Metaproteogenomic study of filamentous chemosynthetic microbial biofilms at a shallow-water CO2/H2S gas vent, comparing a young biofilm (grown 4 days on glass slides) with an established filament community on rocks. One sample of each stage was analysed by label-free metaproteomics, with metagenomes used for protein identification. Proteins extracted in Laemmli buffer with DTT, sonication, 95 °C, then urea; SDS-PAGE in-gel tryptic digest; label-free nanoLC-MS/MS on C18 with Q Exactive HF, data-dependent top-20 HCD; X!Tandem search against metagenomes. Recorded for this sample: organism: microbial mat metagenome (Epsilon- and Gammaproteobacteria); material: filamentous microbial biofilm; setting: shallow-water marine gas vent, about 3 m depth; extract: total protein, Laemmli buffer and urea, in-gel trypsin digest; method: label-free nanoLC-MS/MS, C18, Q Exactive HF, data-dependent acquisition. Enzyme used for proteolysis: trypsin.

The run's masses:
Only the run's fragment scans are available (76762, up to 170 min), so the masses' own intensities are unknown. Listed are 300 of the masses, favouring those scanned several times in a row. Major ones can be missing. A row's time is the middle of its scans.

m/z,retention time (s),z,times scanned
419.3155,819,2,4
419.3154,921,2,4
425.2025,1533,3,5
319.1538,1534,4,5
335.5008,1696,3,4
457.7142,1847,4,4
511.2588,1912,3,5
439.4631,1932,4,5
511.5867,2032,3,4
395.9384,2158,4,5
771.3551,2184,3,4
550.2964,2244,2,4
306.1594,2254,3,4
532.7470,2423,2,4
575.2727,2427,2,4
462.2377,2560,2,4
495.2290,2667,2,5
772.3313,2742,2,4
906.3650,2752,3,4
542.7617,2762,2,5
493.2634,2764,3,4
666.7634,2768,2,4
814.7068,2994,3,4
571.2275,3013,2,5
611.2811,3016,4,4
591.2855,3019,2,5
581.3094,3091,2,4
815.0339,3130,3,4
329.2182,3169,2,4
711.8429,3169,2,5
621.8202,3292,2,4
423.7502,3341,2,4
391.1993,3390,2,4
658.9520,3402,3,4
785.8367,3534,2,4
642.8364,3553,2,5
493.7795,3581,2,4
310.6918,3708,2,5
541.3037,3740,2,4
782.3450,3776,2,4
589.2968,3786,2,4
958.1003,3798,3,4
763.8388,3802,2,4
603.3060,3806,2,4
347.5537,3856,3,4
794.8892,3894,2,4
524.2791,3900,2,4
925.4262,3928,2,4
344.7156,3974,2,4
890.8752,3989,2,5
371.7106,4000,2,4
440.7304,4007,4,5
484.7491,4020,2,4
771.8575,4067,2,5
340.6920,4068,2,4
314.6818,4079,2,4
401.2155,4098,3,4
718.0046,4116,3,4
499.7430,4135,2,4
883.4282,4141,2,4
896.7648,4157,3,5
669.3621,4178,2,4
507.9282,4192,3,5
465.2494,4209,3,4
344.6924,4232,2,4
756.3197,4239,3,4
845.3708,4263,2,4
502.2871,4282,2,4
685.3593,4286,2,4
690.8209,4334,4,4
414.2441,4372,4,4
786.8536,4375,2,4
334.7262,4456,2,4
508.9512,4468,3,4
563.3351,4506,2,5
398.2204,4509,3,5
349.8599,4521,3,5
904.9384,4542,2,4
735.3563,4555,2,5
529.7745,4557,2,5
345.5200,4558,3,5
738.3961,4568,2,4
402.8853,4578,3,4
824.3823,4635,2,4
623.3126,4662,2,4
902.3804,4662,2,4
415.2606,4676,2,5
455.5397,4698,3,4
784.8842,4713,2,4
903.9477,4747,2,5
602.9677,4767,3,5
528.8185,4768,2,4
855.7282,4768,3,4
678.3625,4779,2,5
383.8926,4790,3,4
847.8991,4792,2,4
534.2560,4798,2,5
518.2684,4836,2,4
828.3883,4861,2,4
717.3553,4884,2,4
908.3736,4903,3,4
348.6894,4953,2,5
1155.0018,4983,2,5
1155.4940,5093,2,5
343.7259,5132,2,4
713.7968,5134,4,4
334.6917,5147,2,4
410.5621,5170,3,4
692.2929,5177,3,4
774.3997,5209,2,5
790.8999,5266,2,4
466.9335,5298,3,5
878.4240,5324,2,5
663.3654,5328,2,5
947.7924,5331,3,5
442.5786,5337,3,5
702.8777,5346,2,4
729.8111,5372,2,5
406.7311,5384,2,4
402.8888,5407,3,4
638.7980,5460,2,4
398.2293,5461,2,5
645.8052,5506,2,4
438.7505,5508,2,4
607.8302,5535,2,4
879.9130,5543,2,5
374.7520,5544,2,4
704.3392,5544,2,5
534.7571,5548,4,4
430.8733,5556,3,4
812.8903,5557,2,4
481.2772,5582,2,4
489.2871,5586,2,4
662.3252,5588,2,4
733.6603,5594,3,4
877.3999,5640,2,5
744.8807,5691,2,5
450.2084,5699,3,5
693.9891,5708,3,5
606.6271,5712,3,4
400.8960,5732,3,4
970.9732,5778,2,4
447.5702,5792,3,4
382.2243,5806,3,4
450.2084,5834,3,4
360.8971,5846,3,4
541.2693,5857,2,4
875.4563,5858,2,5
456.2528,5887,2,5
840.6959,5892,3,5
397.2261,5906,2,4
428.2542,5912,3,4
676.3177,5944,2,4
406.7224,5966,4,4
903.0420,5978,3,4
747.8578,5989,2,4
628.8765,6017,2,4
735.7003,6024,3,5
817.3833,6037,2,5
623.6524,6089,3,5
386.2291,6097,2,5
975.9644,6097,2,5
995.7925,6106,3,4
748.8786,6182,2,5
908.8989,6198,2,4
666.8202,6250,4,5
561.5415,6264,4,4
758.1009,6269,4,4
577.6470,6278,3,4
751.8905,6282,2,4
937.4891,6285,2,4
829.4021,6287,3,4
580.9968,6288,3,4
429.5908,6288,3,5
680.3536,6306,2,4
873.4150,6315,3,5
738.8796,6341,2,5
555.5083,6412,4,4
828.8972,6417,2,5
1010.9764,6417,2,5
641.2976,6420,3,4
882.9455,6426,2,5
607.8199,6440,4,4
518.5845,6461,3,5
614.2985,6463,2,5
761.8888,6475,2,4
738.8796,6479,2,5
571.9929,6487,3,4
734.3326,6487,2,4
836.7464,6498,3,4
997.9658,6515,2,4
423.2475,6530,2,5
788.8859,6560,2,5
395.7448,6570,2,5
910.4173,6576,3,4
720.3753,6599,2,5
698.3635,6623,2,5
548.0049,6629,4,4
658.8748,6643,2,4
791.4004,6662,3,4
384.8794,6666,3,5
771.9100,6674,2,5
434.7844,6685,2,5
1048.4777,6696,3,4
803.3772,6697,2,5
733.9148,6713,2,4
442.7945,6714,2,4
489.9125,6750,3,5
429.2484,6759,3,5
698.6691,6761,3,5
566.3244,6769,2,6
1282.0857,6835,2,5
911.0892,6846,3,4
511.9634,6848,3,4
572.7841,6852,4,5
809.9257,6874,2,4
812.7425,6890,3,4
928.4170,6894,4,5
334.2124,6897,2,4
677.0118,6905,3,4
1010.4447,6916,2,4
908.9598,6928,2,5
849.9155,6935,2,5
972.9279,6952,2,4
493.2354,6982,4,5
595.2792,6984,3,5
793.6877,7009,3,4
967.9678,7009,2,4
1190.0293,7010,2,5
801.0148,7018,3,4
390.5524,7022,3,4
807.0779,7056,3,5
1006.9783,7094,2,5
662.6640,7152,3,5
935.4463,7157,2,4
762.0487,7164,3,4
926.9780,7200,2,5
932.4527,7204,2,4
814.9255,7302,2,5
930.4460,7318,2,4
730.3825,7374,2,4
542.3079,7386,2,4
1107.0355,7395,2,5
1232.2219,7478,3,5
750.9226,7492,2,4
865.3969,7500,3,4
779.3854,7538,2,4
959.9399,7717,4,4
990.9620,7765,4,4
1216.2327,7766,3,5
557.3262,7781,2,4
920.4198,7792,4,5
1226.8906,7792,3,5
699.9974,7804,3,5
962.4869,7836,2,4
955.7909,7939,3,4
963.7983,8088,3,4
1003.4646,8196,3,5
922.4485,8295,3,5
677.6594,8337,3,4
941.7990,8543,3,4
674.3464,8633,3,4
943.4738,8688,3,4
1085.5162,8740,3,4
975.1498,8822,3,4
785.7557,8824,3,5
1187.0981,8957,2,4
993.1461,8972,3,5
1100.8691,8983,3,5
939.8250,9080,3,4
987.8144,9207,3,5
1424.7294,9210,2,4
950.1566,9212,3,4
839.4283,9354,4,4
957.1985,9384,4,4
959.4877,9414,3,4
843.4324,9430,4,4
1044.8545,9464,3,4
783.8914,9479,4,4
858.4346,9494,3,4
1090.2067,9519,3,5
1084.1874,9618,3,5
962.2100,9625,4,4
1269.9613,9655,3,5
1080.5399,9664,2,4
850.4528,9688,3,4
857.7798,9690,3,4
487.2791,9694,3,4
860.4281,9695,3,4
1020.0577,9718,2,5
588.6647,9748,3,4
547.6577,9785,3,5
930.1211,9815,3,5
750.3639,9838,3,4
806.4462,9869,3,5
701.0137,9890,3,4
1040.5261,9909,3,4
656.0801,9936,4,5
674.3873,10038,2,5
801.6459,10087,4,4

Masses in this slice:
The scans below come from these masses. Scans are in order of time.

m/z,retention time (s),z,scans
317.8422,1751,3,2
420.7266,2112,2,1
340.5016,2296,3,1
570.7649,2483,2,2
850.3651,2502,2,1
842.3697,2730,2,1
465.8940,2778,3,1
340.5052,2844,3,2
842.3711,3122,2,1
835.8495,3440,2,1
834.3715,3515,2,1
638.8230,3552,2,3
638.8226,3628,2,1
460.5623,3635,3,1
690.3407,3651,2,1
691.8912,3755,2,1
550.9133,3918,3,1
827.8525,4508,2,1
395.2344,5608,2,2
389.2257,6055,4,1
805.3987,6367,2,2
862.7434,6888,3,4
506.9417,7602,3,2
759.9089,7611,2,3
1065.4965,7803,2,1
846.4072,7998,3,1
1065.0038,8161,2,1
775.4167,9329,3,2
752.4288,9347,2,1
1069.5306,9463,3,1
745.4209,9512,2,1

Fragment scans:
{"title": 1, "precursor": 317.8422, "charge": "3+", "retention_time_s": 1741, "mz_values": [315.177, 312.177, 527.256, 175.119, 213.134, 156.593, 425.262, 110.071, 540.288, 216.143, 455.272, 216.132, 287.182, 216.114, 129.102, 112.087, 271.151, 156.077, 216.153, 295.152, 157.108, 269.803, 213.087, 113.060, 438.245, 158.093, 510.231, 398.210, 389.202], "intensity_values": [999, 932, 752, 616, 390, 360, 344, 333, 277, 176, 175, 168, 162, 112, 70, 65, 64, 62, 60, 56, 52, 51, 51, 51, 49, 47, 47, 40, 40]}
Plausible peptides: {"RTGPDLHR": "99%"}
Peak identities:
110.071: immonium H
112.087: immonium R-17
156.593: y2^2
157.108: y1-18
158.093: b3^2
175.119: y1
213.087: PD internal
213.134: y3^2
287.182: a3
295.152: y2-17
312.177: y2
315.177: b3
389.202: b7^2
398.210: y7^2
425.262: y3
510.231: b5-17
527.256: b5
540.288: y4

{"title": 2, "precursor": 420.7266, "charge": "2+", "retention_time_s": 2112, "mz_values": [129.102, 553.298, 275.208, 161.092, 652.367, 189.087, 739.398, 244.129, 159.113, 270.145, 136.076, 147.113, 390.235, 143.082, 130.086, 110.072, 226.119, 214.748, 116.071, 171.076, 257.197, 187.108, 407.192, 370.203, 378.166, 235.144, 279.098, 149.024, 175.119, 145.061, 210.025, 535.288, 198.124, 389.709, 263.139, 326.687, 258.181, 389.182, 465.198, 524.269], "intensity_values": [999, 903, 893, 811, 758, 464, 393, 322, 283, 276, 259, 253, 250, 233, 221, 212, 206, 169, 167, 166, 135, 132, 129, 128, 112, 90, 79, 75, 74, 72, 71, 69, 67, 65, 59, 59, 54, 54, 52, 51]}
Plausible peptides: {"TSVYDKK": "99%"}
Peak identities:
129.102: y1-18
130.086: y1-17
136.076: immonium Y
147.113: y1
159.113: SV-28 internal
161.092: a2
171.076: b2-18
187.108: SV internal
189.087: b2
235.144: VY-28 internal
244.129: DK internal
257.197: y2-18
258.181: y2-17
263.139: VY internal
270.145: b3-18
275.208: y2
279.098: YD internal
326.687: y5^2
370.203: y6^2
378.166: VYD internal
390.235: y3
407.192: YDK internal
465.198: SVYD internal
535.288: y4-18
553.298: y4
652.367: y5
739.398: y6

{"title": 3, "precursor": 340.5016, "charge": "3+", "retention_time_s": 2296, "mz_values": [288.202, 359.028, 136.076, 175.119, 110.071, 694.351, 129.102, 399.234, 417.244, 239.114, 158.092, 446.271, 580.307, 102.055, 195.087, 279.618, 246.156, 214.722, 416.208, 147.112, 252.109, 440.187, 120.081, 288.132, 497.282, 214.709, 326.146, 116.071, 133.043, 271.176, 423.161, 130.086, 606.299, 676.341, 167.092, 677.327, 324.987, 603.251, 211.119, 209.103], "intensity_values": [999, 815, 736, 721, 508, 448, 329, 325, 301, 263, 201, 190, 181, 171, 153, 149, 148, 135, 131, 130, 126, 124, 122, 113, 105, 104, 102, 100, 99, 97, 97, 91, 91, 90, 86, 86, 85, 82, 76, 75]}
Plausible peptides: {"STHNYELR": "99%"}
Peak identities:
102.055: immonium E
110.071: immonium H
136.076: immonium Y
158.092: y1-17
175.119: y1
211.119: TH-28 internal
239.114: TH internal
252.109: HN internal
271.176: y2-17
288.202: y2
326.146: b3
399.234: y3-18
416.208: y6^2
417.244: y3
423.161: b4-17
440.187: b4
580.307: y4
603.251: b5
676.341: y5-18
677.327: y5-17
694.351: y5

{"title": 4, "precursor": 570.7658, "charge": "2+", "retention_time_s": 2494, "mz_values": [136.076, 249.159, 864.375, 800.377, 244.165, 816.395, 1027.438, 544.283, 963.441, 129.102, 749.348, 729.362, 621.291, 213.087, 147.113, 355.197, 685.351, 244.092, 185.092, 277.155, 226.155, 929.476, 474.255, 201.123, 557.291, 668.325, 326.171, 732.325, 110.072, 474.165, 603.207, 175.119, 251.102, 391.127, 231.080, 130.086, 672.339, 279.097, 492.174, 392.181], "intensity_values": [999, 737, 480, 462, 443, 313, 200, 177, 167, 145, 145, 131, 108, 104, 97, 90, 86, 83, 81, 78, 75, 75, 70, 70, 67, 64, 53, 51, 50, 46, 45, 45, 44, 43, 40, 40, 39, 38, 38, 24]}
Plausible peptides: {"LYDQM[Oxidation]TEPK": "99%"}
Peak identities:
129.102: y1-18
130.086: y1-17
136.076: immonium Y
147.113: y1
226.155: y2-18
244.092: DQ internal
244.165: y2
249.159: a2
251.102: YD-28 internal
277.155: b2
279.097: YD internal
355.197: y3-18
391.127: DQM[Oxidation] internal
392.181: b3
474.255: y4
492.174: DQM[Oxidation]T internal
557.291: y5-64
621.291: y5
685.351: y6-64
732.325: y6-17
749.348: y6
800.377: y7-64
864.375: y7
963.441: y8-64
1027.438: y8

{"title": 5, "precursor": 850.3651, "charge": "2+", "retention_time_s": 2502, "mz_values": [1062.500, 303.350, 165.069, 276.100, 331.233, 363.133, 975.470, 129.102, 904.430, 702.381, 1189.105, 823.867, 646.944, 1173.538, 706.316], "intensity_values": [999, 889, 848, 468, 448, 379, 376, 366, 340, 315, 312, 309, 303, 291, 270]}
Plausible peptides: {"M[Oxidation]QSM[Oxidation]QSASDNAGELAK": "90%"}
Peak identities:
129.102: y1-18
276.100: b2
331.233: y3
363.133: b3
702.381: y7
904.430: y9
975.470: y10
1062.500: y11
1173.538: y12-17

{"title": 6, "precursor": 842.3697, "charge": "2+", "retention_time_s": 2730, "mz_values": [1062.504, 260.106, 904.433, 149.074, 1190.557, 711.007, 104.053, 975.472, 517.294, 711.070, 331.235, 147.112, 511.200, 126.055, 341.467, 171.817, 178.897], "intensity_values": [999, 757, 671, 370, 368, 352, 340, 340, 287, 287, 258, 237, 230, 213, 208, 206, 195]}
Relative to scan 5, this peptide measures about 15.99 Da lighter. Recurring here: scan 5's y3, y9, y10 and y11. Moved by the same mass: scan 5's b2 to 260.106.
Plausible peptides: {"MQSM[Oxidation]QSASDNAGELAK": "98%"}
Peak identities:
104.053: immonium M
147.112: y1
260.106: b2
331.235: y3
517.294: y5
904.433: y9
975.472: y10
1062.504: y11
1190.557: y12

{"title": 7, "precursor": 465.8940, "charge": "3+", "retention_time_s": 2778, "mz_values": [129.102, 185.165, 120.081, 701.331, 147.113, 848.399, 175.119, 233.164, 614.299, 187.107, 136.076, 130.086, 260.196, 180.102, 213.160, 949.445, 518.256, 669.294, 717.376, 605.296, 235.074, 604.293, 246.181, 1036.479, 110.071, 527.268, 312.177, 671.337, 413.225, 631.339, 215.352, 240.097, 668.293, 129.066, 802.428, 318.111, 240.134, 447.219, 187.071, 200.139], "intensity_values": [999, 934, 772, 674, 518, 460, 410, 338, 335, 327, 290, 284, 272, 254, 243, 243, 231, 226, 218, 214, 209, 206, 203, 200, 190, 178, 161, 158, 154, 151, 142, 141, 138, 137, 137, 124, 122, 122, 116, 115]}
Plausible peptides: {"VLM[Oxidation]STFSSNTHR": "55%", "VIM[Oxidation]STFSSNTHR": "45%"}
I/L variants: identical fragment masses.
Peak identities, taking the likeliest candidate:
110.071: immonium H
120.081: immonium F
175.119: y1
185.165: a2
213.160: b2
235.074: M[Oxidation]S internal
312.177: y2
413.225: y3
527.268: y4
614.299: y5
701.331: y6
848.399: y7
949.445: y8
1036.479: y9

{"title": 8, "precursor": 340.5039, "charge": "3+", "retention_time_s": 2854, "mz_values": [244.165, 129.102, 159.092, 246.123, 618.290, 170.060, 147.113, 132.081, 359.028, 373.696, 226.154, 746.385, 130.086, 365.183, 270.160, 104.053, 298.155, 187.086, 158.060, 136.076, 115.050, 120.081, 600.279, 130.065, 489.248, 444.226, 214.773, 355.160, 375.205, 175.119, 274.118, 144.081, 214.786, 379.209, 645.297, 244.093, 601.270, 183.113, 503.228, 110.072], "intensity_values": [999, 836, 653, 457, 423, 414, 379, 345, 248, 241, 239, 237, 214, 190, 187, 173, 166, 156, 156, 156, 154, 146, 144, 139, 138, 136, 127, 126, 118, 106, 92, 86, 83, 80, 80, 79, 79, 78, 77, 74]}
Plausible peptides: {"SWKENMPK": "99%"}
Peak identities:
104.053: immonium M
129.102: y1-18
130.086: y1-17
147.113: y1
159.092: immonium W
226.154: y2-18
244.093: EN internal
244.165: y2
246.123: a2
274.118: b2
365.183: y6-17^2
373.696: y6^2
375.205: y3
444.226: WKE internal
489.248: y4
503.228: KENM internal
600.279: y5-18
601.270: y5-17
618.290: y5
645.297: b5
746.385: y6

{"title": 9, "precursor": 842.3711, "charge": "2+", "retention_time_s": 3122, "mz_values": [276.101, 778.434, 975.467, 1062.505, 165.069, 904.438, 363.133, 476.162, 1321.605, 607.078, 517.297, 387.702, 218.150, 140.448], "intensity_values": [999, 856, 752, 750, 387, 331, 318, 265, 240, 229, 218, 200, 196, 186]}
The same precursor as scan 6, but 7 min later. A modification may sit on another residue here, which would move the fragments between the two sites. Recurring here: scan 6's y5, y9, y10 and y11.
Plausible peptides: {"M[Oxidation]QSMQSASDNAGELAK": "90%"}
Peak identities:
218.150: y2
276.101: b2
363.133: b3
476.162: b4-18
517.297: y5
904.438: y9
975.467: y10
1062.505: y11
1321.605: y13

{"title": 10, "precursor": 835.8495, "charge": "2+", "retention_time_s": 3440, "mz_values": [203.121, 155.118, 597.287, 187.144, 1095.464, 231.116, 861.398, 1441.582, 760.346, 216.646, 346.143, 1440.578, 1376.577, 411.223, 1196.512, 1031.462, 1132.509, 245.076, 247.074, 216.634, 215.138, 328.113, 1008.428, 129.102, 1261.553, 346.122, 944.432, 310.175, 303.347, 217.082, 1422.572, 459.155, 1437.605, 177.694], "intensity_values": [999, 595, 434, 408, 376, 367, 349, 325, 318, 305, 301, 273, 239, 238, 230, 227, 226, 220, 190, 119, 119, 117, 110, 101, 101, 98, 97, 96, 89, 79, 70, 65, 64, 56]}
Plausible peptides: {"VMDETSM[Oxidation]TYGETYK": "99%"}
Peak identities:
129.102: y1-18
203.121: a2
217.082: DE-28 internal
231.116: b2
245.076: DE internal
247.074: MD internal
310.175: y2
328.113: DET-18 internal
346.122: DET internal
346.143: b3
411.223: y3
597.287: y5
760.346: y6
861.398: y7
944.432: y8-64
1008.428: y8
1031.462: y9-64
1095.464: y9
1132.509: y10-64
1196.512: y10
1261.553: y11-64
1376.577: y12-64
1422.572: y12-18
1440.578: y12
1441.582: y12 13C

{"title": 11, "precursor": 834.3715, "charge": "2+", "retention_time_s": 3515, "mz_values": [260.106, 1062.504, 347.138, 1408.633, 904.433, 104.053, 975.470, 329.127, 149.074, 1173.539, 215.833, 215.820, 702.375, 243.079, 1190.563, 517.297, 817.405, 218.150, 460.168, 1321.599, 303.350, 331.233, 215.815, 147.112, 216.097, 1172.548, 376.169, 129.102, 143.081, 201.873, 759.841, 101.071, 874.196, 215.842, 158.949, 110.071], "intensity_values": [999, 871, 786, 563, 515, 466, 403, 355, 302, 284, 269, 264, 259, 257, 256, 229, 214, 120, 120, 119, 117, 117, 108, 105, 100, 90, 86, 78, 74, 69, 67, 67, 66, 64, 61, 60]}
Compared with scan 6, this peptide measures about 16.00 Da lighter. Recurring here: scan 6's b2, y1, y3, y5, y9, y10, y11 and y12.
Plausible peptides: {"MQSMQSASDNAGELAK": "99%"}
Peak identities:
101.071: immonium Q
104.053: immonium M
129.102: y1-18
147.112: y1
216.097: QS internal
218.150: y2
243.079: b2-17
260.106: b2
329.127: b3-18
331.233: y3
347.138: b3
460.168: b4-18
517.297: y5
702.375: y7
759.841: y15-18^2
817.405: y8
904.433: y9
975.470: y10
1062.504: y11
1172.548: y12-18
1173.539: y12-17
1190.563: y12
1321.599: y13
1408.633: y14

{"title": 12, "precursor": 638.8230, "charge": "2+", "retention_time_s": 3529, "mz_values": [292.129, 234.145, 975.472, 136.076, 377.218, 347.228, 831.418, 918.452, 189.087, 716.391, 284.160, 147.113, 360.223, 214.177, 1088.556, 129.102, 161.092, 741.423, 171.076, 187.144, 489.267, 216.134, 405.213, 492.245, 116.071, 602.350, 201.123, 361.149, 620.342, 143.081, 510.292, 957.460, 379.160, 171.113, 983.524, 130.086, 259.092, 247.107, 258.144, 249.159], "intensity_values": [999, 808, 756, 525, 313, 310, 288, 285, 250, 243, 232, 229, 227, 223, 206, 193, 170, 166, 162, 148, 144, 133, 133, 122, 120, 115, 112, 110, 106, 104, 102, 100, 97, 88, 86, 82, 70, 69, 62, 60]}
Plausible peptides: {"STLGSDNLEGGVK": "99%"}
Peak identities:
129.102: y1-18
130.086: y1-17
147.113: y1
161.092: a2
171.076: b2-18
189.087: b2
258.144: LGS internal
284.160: b3-18
360.223: y4
489.267: y5
602.350: y6
716.391: y7
831.418: y8
918.452: y9
957.460: y10-18
975.472: y10
1088.556: y11

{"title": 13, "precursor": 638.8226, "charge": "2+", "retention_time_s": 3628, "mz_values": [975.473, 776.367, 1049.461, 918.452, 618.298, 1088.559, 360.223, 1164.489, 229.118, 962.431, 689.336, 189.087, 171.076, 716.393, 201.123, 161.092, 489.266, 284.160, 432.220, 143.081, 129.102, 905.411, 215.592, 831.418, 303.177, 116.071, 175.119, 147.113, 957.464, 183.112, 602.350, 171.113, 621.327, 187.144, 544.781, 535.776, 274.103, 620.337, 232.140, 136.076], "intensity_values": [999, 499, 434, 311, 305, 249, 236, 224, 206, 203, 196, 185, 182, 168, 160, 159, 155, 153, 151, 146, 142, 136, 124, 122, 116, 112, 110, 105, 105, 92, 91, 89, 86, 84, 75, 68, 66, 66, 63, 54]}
Same precursor as scan 12, but 2 min later. Recurring here: scan 12's y4, y5, y6, y7, y8, y9, y10 and y11.
Plausible peptides: {"STLGSDNLEGGVK": "99%"}
Peak identities:
129.102: y1-18
147.113: y1
161.092: a2
171.076: b2-18
171.113: LG internal
189.087: b2
284.160: b3-18
360.223: y4
489.266: y5
535.776: y11-18^2
544.781: y11^2
602.350: y6
716.393: y7
831.418: y8
918.452: y9
957.464: y10-18
975.473: y10
1088.559: y11

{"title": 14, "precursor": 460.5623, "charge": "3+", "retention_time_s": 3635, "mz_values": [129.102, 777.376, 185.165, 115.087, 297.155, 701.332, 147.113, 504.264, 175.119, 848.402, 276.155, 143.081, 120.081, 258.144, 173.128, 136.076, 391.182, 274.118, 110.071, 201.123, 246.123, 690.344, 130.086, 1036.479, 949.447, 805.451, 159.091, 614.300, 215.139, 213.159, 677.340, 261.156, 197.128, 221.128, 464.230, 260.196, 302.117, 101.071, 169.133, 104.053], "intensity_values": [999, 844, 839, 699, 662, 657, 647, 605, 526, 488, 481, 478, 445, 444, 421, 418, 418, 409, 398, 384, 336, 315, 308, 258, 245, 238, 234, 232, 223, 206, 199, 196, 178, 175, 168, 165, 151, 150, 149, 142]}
Plausible peptides: {"VLMSTFSSNTHR": "55%", "VIMSTFSSNTHR": "45%"}
I/L variants: identical fragment masses.
Peak identities, taking the likeliest candidate:
104.053: immonium M
110.071: immonium H
120.081: immonium F
175.119: y1
185.165: a2
213.159: b2
614.300: y5
701.332: y6
848.402: y7
949.447: y8
1036.479: y9
Probable co-eluting peptide: AASWIDEK (2+, m/z 460.23): b2 143.081, y1 147.113, y2 276.155, y3 391.182, y4 504.264, y5 690.344, y6 777.376

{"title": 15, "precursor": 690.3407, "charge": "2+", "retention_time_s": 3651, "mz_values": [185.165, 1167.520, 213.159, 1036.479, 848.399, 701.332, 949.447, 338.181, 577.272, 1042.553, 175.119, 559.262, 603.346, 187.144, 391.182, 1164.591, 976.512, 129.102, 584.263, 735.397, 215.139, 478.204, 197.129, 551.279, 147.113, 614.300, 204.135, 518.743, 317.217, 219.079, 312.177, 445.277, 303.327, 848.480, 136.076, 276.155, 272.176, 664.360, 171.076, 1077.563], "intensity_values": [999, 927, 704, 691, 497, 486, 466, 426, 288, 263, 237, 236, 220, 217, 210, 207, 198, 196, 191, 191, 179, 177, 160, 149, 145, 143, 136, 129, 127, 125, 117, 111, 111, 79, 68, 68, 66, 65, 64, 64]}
Plausible peptides: {"VLMSTFSSNTHR": "55%", "VIMSTFSSNTHR": "45%"}
I/L variants: identical fragment masses.
Peak identities, taking the likeliest candidate:
175.119: y1
185.165: a2
213.159: b2
219.079: MS internal
312.177: y2
518.743: y9^2
584.263: y10^2
614.300: y5
701.332: y6
848.399: y7
949.447: y8
1036.479: y9
1167.520: y10

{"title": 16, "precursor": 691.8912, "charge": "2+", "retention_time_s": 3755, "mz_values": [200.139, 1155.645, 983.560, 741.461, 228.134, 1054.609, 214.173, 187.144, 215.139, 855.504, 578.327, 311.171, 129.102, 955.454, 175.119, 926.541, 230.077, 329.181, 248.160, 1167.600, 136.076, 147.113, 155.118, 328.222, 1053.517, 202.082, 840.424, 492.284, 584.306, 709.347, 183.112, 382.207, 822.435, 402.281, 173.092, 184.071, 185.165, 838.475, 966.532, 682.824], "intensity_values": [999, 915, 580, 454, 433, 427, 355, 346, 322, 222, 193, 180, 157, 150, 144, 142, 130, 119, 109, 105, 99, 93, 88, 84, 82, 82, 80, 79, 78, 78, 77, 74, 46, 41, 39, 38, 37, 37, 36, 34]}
Plausible peptides: {"NITAGANPIEVKR": "99%"}
Peak identities:
173.092: TA internal
175.119: y1
187.144: IT-28 internal
200.139: a2
215.139: IT internal
228.134: b2
311.171: b3-18
329.181: b3
382.207: b4-18
402.281: y3
492.284: y9^2
578.327: y11^2
741.461: y6
838.475: y7-17
855.504: y7
926.541: y8
966.532: y9-17
983.560: y9
1155.645: y11

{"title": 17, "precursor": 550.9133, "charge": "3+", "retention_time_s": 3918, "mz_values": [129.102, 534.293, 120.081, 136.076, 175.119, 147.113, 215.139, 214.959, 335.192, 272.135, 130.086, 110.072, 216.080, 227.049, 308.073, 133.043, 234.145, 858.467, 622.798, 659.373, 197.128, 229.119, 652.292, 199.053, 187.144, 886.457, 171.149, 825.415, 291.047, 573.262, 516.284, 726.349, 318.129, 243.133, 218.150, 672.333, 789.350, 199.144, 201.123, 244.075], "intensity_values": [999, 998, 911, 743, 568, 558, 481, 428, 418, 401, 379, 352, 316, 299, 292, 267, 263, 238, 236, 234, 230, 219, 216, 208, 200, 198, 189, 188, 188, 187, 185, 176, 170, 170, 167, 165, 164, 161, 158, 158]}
Plausible peptides: {"C[Carbamidomethyl]M[Oxidation]VVEINHEDNFK": "99%"}
Peak identities:
110.072: immonium H
120.081: immonium F
129.102: y1-18
130.086: y1-17
133.043: a1
147.113: y1
244.075: b2-64
308.073: b2
573.262: y9^2
622.798: y10^2
652.292: y5
672.333: y11^2
789.350: y6

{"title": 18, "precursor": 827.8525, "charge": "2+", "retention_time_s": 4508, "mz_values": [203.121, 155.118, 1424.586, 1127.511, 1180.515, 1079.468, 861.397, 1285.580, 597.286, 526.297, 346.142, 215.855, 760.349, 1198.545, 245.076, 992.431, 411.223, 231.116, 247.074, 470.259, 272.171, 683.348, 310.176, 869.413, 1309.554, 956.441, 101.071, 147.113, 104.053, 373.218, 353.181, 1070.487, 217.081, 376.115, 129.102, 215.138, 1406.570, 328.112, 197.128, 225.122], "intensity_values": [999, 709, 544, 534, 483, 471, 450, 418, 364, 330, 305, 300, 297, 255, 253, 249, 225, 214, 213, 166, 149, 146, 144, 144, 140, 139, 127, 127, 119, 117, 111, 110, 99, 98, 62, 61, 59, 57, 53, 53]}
Compared with scan 10, the neutral mass is about 15.99 Da lighter. Recurring here: scan 10's b2, b3, y2, y3, y5, y6 and y7. Moved by the same mass: scan 10's y8 to 992.431, y9 to 1079.468, y10 to 1180.515, y12 to 1424.586.
Plausible peptides: {"VMDETSMTYGETYK": "99%"}
Peak identities:
104.053: immonium M
129.102: y1-18
147.113: y1
203.121: a2
217.081: DE-28 internal
231.116: b2
245.076: DE internal
247.074: MD internal
310.176: y2
346.142: b3
376.115: MDE internal
411.223: y3
597.286: y5
760.349: y6
861.397: y7
992.431: y8
1079.468: y9
1180.515: y10
1309.554: y11
1406.570: y12-18
1424.586: y12

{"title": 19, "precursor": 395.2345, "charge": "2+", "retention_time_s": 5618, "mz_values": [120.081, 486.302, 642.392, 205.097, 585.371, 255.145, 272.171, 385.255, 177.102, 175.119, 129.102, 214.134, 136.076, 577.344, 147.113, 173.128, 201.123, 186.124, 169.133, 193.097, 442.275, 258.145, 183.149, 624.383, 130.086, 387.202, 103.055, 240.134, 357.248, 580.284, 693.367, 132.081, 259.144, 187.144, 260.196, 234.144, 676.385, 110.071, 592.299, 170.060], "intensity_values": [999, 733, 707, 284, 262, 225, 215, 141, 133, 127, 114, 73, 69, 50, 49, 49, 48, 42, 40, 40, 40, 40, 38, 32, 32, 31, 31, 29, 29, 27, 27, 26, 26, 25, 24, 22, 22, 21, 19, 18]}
Plausible peptides: {"FGVTIPR": "99%"}
Peak identities:
120.081: immonium F
173.128: VT-28 internal
175.119: y1
177.102: a2
201.123: VT internal
205.097: b2
240.134: GVT-18 internal
255.145: y2-17
258.145: GVT internal
272.171: y2
385.255: y3
387.202: b4-18
486.302: y4
585.371: y5
624.383: y6-18
642.392: y6

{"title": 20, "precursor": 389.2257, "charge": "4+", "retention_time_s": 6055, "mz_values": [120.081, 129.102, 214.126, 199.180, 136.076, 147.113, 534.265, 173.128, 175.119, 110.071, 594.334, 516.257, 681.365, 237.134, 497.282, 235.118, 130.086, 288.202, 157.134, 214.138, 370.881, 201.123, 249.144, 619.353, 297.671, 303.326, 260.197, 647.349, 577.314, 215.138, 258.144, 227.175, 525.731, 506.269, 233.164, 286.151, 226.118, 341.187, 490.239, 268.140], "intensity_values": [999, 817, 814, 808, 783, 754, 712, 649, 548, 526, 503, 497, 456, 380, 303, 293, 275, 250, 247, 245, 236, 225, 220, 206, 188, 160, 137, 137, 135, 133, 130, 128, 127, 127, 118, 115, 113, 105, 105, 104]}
Plausible peptides: {"ERFTILISPHVNK": "99%"}
Peak identities:
110.071: immonium H
120.081: immonium F
129.102: y1-18
130.086: y1-17
147.113: y1
173.128: IS-28 internal
199.180: IL-28 internal
201.123: IS internal
215.138: TI internal
227.175: IL internal
235.118: PH internal
237.134: HV internal
249.144: y4^2
268.140: b2-18
286.151: b2
297.671: y5^2
341.187: y6^2
497.282: y4
506.269: a4
516.257: b4-18
534.265: b4
594.334: y5
619.353: a5
647.349: b5
681.365: y6

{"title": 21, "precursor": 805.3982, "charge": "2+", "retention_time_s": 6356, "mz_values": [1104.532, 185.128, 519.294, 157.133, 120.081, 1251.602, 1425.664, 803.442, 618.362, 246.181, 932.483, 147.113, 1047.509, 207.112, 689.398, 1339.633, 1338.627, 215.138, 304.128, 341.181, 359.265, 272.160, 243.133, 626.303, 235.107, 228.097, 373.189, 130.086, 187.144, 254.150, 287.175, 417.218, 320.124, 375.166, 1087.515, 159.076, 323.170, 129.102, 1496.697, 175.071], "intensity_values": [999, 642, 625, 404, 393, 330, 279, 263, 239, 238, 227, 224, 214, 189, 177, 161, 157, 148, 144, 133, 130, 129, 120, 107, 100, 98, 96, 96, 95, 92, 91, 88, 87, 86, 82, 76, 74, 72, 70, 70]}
Plausible peptides: {"IASSFGDENAVC[Carbamidomethyl]IVK": "99%"}
Peak identities:
120.081: immonium F
129.102: y1-18
130.086: y1-17
147.113: y1
157.133: a2
159.076: AS internal
175.071: SS internal
185.128: b2
207.112: SF-28 internal
235.107: SF internal
246.181: y2
254.150: b3-18
272.160: b3
320.124: FGD internal
341.181: b4-18
359.265: y3
373.189: VC[Carbamidomethyl]I internal
519.294: y4
618.362: y5
626.303: y11^2
689.398: y6
803.442: y7
932.483: y8
1047.509: y9
1087.515: y10-17
1104.532: y10
1251.602: y11
1338.627: y12
1339.633: y12 13C
1425.664: y13
1496.697: y14

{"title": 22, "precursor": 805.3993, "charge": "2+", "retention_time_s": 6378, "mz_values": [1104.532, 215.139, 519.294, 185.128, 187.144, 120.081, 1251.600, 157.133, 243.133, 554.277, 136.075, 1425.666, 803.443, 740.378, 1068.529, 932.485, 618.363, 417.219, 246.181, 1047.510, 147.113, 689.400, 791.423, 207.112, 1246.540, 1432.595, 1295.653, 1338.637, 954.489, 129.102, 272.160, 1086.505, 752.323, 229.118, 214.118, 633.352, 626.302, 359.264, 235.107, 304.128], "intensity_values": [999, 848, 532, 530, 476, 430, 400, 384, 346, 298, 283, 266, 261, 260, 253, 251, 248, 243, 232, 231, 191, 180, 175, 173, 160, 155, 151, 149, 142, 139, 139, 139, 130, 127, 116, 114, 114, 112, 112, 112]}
Same precursor as scan 21 and at about the same time. Recurring here: that scan's y7, y8, y9, y10, y11, y11^2, y12 and y13.
Plausible peptides: {"IASSFGDENAVC[Carbamidomethyl]IVK": "99%"}
Peak identities:
120.081: immonium F
129.102: y1-18
147.113: y1
157.133: a2
185.128: b2
207.112: SF-28 internal
235.107: SF internal
246.181: y2
272.160: b3
359.264: y3
519.294: y4
618.363: y5
626.302: y11^2
689.400: y6
803.443: y7
932.485: y8
1047.510: y9
1104.532: y10
1251.600: y11
1338.637: y12
1425.666: y13
Probable co-eluting peptide: ELVEGFYAAGEC[Carbamidomethyl]SC[Carbamidomethyl]VSVHGANR (3+, m/z 804.70): b2 243.133, y4 417.219, y5 554.277, y7 740.378, y10 1086.505, y11 1246.540, y13 1432.595

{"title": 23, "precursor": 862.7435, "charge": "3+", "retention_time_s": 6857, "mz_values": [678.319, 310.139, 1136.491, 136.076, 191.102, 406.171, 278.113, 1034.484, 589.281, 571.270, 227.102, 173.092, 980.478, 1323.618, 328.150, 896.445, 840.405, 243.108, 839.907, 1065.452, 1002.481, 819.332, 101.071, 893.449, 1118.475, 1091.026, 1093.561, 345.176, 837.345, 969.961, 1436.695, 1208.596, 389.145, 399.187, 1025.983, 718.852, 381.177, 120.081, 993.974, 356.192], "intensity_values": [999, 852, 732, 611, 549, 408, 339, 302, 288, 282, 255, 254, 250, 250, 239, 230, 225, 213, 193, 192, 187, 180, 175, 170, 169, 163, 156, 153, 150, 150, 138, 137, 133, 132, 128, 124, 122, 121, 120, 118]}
Plausible peptides: none found

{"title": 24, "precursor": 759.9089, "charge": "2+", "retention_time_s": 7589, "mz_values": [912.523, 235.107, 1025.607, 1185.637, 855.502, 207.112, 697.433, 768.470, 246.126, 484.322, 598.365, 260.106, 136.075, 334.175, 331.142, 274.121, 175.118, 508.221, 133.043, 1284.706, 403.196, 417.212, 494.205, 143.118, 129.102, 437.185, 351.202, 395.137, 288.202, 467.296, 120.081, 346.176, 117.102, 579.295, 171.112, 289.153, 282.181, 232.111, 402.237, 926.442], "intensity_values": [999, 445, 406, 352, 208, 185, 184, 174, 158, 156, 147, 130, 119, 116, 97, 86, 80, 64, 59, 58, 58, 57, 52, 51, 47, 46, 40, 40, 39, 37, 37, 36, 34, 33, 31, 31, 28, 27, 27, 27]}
Plausible peptides: {"YAVC[Carbamidomethyl]LGSAVNPVLR": "99%"}
Peak identities:
133.043: immonium C(cam)
136.075: immonium Y
143.118: AV-28 internal
171.112: AV internal
175.118: y1
207.112: a2
232.111: VC[Carbamidomethyl]-28 internal
235.107: b2
246.126: C[Carbamidomethyl]L-28 internal
260.106: VC[Carbamidomethyl] internal
274.121: C[Carbamidomethyl]L internal
288.202: y2
331.142: AVC[Carbamidomethyl] internal
334.175: b3
467.296: y4-17
484.322: y4
494.205: b4
598.365: y5
697.433: y6
768.470: y7
855.502: y8
912.523: y9
1025.607: y10
1185.637: y11
1284.706: y12

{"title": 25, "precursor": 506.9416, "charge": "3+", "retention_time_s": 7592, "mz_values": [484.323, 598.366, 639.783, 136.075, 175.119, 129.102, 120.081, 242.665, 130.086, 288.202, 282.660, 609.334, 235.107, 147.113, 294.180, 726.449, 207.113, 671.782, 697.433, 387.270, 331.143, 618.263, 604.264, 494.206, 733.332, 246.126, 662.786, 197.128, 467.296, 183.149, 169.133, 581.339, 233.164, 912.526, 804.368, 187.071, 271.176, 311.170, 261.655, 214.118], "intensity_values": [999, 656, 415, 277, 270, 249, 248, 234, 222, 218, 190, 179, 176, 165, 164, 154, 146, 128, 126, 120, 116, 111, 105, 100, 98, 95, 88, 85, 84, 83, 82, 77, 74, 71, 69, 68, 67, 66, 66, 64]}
The same neutral mass as scan 24, at another charge and at about the same time. Shared peaks include scan 24's b2, b4, y1, y2, y4, y5, y6 and y9.
Plausible peptides: {"YAVC[Carbamidomethyl]LGSAVNPVLR": "99%"}
Peak identities:
136.075: immonium Y
169.133: PV-28 internal
175.119: y1
197.128: PV internal
207.113: a2
214.118: VN internal
235.107: b2
242.665: y4^2
271.176: y2-17
288.202: y2
311.170: VNP internal
331.143: AVC[Carbamidomethyl] internal
387.270: y3
467.296: y4-17
484.323: y4
494.206: b4
581.339: y5-17
598.366: y5
697.433: y6
733.332: b7-18
804.368: b8-18
912.526: y9

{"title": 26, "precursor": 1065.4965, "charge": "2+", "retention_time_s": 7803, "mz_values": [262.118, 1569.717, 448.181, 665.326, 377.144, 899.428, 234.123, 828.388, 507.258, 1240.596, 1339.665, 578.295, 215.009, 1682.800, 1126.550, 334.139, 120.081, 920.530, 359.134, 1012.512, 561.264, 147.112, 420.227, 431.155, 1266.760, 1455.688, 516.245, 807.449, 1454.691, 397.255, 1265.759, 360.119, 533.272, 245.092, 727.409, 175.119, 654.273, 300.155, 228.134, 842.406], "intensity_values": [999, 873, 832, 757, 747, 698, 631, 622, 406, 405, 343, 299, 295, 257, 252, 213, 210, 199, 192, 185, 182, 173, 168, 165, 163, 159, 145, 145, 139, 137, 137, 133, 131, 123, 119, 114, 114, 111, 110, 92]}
Plausible peptides: {"NFDALN[Deamidated]DVNNLAYSASC[Carbamidomethyl]IK": "98%"}
Peak identities:
120.081: immonium F
147.112: y1
228.134: NL internal
234.123: a2
245.092: b2-17
262.118: b2
300.155: DAL internal
334.139: FDA internal
359.134: b3-18
360.119: b3-17
377.144: b3
420.227: y3
431.155: b4-17
448.181: b4
507.258: y4
533.272: a5
561.264: b5
578.295: y5
665.326: y6
828.388: y7
899.428: y8
1012.512: y9
1126.550: y10
1240.596: y11
1339.665: y12
1454.691: y13
1455.688: y13 13C
1569.717: y14
1682.800: y15

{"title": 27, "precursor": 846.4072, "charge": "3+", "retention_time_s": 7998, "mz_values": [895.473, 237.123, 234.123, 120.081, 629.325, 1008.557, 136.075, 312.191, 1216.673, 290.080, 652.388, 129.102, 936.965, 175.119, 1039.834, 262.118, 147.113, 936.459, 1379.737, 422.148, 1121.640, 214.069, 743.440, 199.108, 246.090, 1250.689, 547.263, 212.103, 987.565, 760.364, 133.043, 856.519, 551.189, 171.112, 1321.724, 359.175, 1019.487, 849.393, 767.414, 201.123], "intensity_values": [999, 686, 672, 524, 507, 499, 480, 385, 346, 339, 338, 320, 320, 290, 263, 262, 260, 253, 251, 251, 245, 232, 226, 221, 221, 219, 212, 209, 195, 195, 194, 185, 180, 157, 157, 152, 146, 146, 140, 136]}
Plausible peptides: {"TTDVTGSVKLQ[Deamidated]EGTEMVMPGDNVK": "55%"}
Peak identities:
129.102: y1-18
147.113: y1
629.325: y6
760.364: y7

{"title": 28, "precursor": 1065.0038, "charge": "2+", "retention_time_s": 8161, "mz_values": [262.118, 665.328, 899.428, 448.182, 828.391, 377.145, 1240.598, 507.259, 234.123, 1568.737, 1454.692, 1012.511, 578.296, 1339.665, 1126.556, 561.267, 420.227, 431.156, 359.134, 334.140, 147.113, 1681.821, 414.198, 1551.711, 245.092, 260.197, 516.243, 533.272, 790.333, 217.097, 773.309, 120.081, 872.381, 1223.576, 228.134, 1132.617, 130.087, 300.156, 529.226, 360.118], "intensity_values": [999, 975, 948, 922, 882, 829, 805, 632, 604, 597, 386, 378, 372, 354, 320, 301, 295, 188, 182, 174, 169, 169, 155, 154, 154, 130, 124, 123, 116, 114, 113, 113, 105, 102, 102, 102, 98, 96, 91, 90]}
Compared with scan 26, the neutral mass is about 0.99 Da lighter. Recurring here: scan 26's y6, y7, y8, y9, y10, y11, y12 and y13. Moved by the same mass: scan 26's y14 to 1568.737, y15 to 1681.821.
Plausible peptides: {"NFDALNDVNNLAYSASC[Carbamidomethyl]IK": "99%"}
Peak identities:
120.081: immonium F
130.087: y1-17
147.113: y1
228.134: LN internal
234.123: a2
245.092: b2-17
260.197: y2
262.118: b2
300.156: DAL internal
334.140: FDA internal
359.134: b3-18
360.118: b3-17
377.145: b3
414.198: DALN internal
420.227: y3
431.156: b4-17
448.182: b4
507.259: y4
533.272: a5
561.267: b5
578.296: y5
665.328: y6
773.309: b7-17
790.333: b7
828.391: y7
872.381: b8-17
899.428: y8
1012.511: y9
1126.556: y10
1223.576: y11-17
1240.598: y11
1339.665: y12
1454.692: y13
1551.711: b14
1568.737: y14
1681.821: y15

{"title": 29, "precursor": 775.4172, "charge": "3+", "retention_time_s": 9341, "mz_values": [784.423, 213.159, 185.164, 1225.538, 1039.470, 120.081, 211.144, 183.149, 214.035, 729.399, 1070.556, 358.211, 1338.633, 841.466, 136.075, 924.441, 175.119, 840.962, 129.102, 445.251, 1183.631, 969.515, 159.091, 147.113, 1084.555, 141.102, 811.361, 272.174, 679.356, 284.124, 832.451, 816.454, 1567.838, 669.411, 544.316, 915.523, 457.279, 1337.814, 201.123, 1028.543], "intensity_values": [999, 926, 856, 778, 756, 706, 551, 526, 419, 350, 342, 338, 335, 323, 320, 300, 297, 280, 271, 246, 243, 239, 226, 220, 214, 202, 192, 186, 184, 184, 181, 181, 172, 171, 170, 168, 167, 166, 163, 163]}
Plausible peptides: {"M[Oxidation]PAFFETFPVILVDKDGIIR": "35%"}
Peak identities:
120.081: immonium F
175.119: y1
669.411: y12^2
816.454: y7
915.523: y8
1337.814: y12

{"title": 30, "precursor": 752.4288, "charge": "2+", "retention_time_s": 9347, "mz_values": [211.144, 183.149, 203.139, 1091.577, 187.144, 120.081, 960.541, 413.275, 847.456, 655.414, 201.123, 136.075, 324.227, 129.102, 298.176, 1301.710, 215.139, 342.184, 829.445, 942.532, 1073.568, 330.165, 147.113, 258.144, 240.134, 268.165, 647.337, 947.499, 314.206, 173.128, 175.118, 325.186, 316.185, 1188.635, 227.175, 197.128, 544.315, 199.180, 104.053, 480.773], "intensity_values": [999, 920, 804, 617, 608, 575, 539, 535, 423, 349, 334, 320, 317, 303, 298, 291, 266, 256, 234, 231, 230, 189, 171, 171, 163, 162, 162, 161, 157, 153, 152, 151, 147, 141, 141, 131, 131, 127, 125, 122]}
Plausible peptides: no confident match

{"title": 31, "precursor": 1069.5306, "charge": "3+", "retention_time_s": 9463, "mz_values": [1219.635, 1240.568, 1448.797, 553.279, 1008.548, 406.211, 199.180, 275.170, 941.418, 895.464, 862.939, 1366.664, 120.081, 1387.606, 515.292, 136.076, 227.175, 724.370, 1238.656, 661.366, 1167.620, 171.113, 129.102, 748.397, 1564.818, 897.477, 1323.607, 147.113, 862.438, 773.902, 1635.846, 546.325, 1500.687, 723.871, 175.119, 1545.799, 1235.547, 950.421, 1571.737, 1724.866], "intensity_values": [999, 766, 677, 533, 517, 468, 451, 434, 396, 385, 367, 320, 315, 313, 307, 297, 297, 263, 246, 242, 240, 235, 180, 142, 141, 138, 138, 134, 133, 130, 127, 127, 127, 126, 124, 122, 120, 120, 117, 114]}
Plausible peptides: {"IIAETGAGQHGVASATVAALM[Oxidation]GLEC[Carbamidomethyl]EVFMGAK at M+1": "90%"}
Peak identities:
120.081: immonium F
129.102: y1-18
147.113: y1
171.113: VA internal
199.180: a2
227.175: b2
275.170: y3
406.211: y4
553.279: y5
723.871: b16-18^2
724.370: b16-18^2 13C
773.902: b17-17^2
941.418: y8
1240.568: y11
1323.607: y12-64
1387.606: y12
1500.687: y13
1545.799: b17-18
1571.737: y14

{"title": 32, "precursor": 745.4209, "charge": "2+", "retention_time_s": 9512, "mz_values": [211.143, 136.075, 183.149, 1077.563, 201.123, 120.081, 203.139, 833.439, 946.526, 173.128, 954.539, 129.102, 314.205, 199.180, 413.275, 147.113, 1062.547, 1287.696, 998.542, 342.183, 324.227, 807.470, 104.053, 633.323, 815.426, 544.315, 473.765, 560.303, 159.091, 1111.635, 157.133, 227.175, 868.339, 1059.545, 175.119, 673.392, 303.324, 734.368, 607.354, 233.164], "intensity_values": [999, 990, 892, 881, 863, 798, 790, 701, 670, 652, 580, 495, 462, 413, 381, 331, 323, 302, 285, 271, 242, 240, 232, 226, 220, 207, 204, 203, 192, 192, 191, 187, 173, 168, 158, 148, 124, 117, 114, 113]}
Plausible peptides: {"DKEFITVIMPIIA": "98%"}
Peak identities:
104.053: immonium M
120.081: immonium F
203.139: y2
314.205: ITV internal
324.227: PII internal
342.183: IMP internal
413.275: y4
473.765: b8^2
544.315: y5
633.323: b5
734.368: b6
815.426: b7-18
833.439: b7
946.526: b8
1059.545: b9-18
1077.563: b9
1287.696: b11

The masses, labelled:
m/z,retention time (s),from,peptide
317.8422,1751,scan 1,RTGPDLHR
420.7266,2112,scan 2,TSVYDKK
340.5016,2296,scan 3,STHNYELR
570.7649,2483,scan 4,LYDQM[Oxidation]TEPK
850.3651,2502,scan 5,M[Oxidation]QSM[Oxidation]QSASDNAGELAK
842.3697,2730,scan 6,MQSM[Oxidation]QSASDNAGELAK
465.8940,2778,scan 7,VLM[Oxidation]STFSSNTHR (I or L uncertain)
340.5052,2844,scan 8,SWKENMPK
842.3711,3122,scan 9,M[Oxidation]QSMQSASDNAGELAK
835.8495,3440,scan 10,VMDETSM[Oxidation]TYGETYK
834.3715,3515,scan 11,MQSMQSASDNAGELAK
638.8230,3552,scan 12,STLGSDNLEGGVK
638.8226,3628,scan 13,STLGSDNLEGGVK
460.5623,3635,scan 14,VLMSTFSSNTHR (I or L uncertain)
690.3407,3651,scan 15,VLMSTFSSNTHR (I or L uncertain)
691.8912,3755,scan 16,NITAGANPIEVKR
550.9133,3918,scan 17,C[Carbamidomethyl]M[Oxidation]VVEINHEDNFK
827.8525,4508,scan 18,VMDETSMTYGETYK
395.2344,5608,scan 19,FGVTIPR
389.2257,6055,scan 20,ERFTILISPHVNK
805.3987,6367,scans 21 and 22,IASSFGDENAVC[Carbamidomethyl]IVK
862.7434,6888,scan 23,unknown
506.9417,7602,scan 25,YAVC[Carbamidomethyl]LGSAVNPVLR
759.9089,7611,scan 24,YAVC[Carbamidomethyl]LGSAVNPVLR
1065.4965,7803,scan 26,NFDALN[Deamidated]DVNNLAYSASC[Carbamidomethyl]IK
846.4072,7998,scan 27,TTDVTGSVKLQ[Deamidated]EGTEMVMPGDNVK (uncertain)
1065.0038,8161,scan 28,NFDALNDVNNLAYSASC[Carbamidomethyl]IK
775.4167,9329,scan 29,M[Oxidation]PAFFETFPVILVDKDGIIR (only a guess)
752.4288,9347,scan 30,unknown
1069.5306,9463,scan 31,IIAETGAGQHGVASATVAALM[Oxidation]GLEC[Carbamidomethyl]EVFMGAK at M+1
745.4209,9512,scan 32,DKEFITVIMPIIA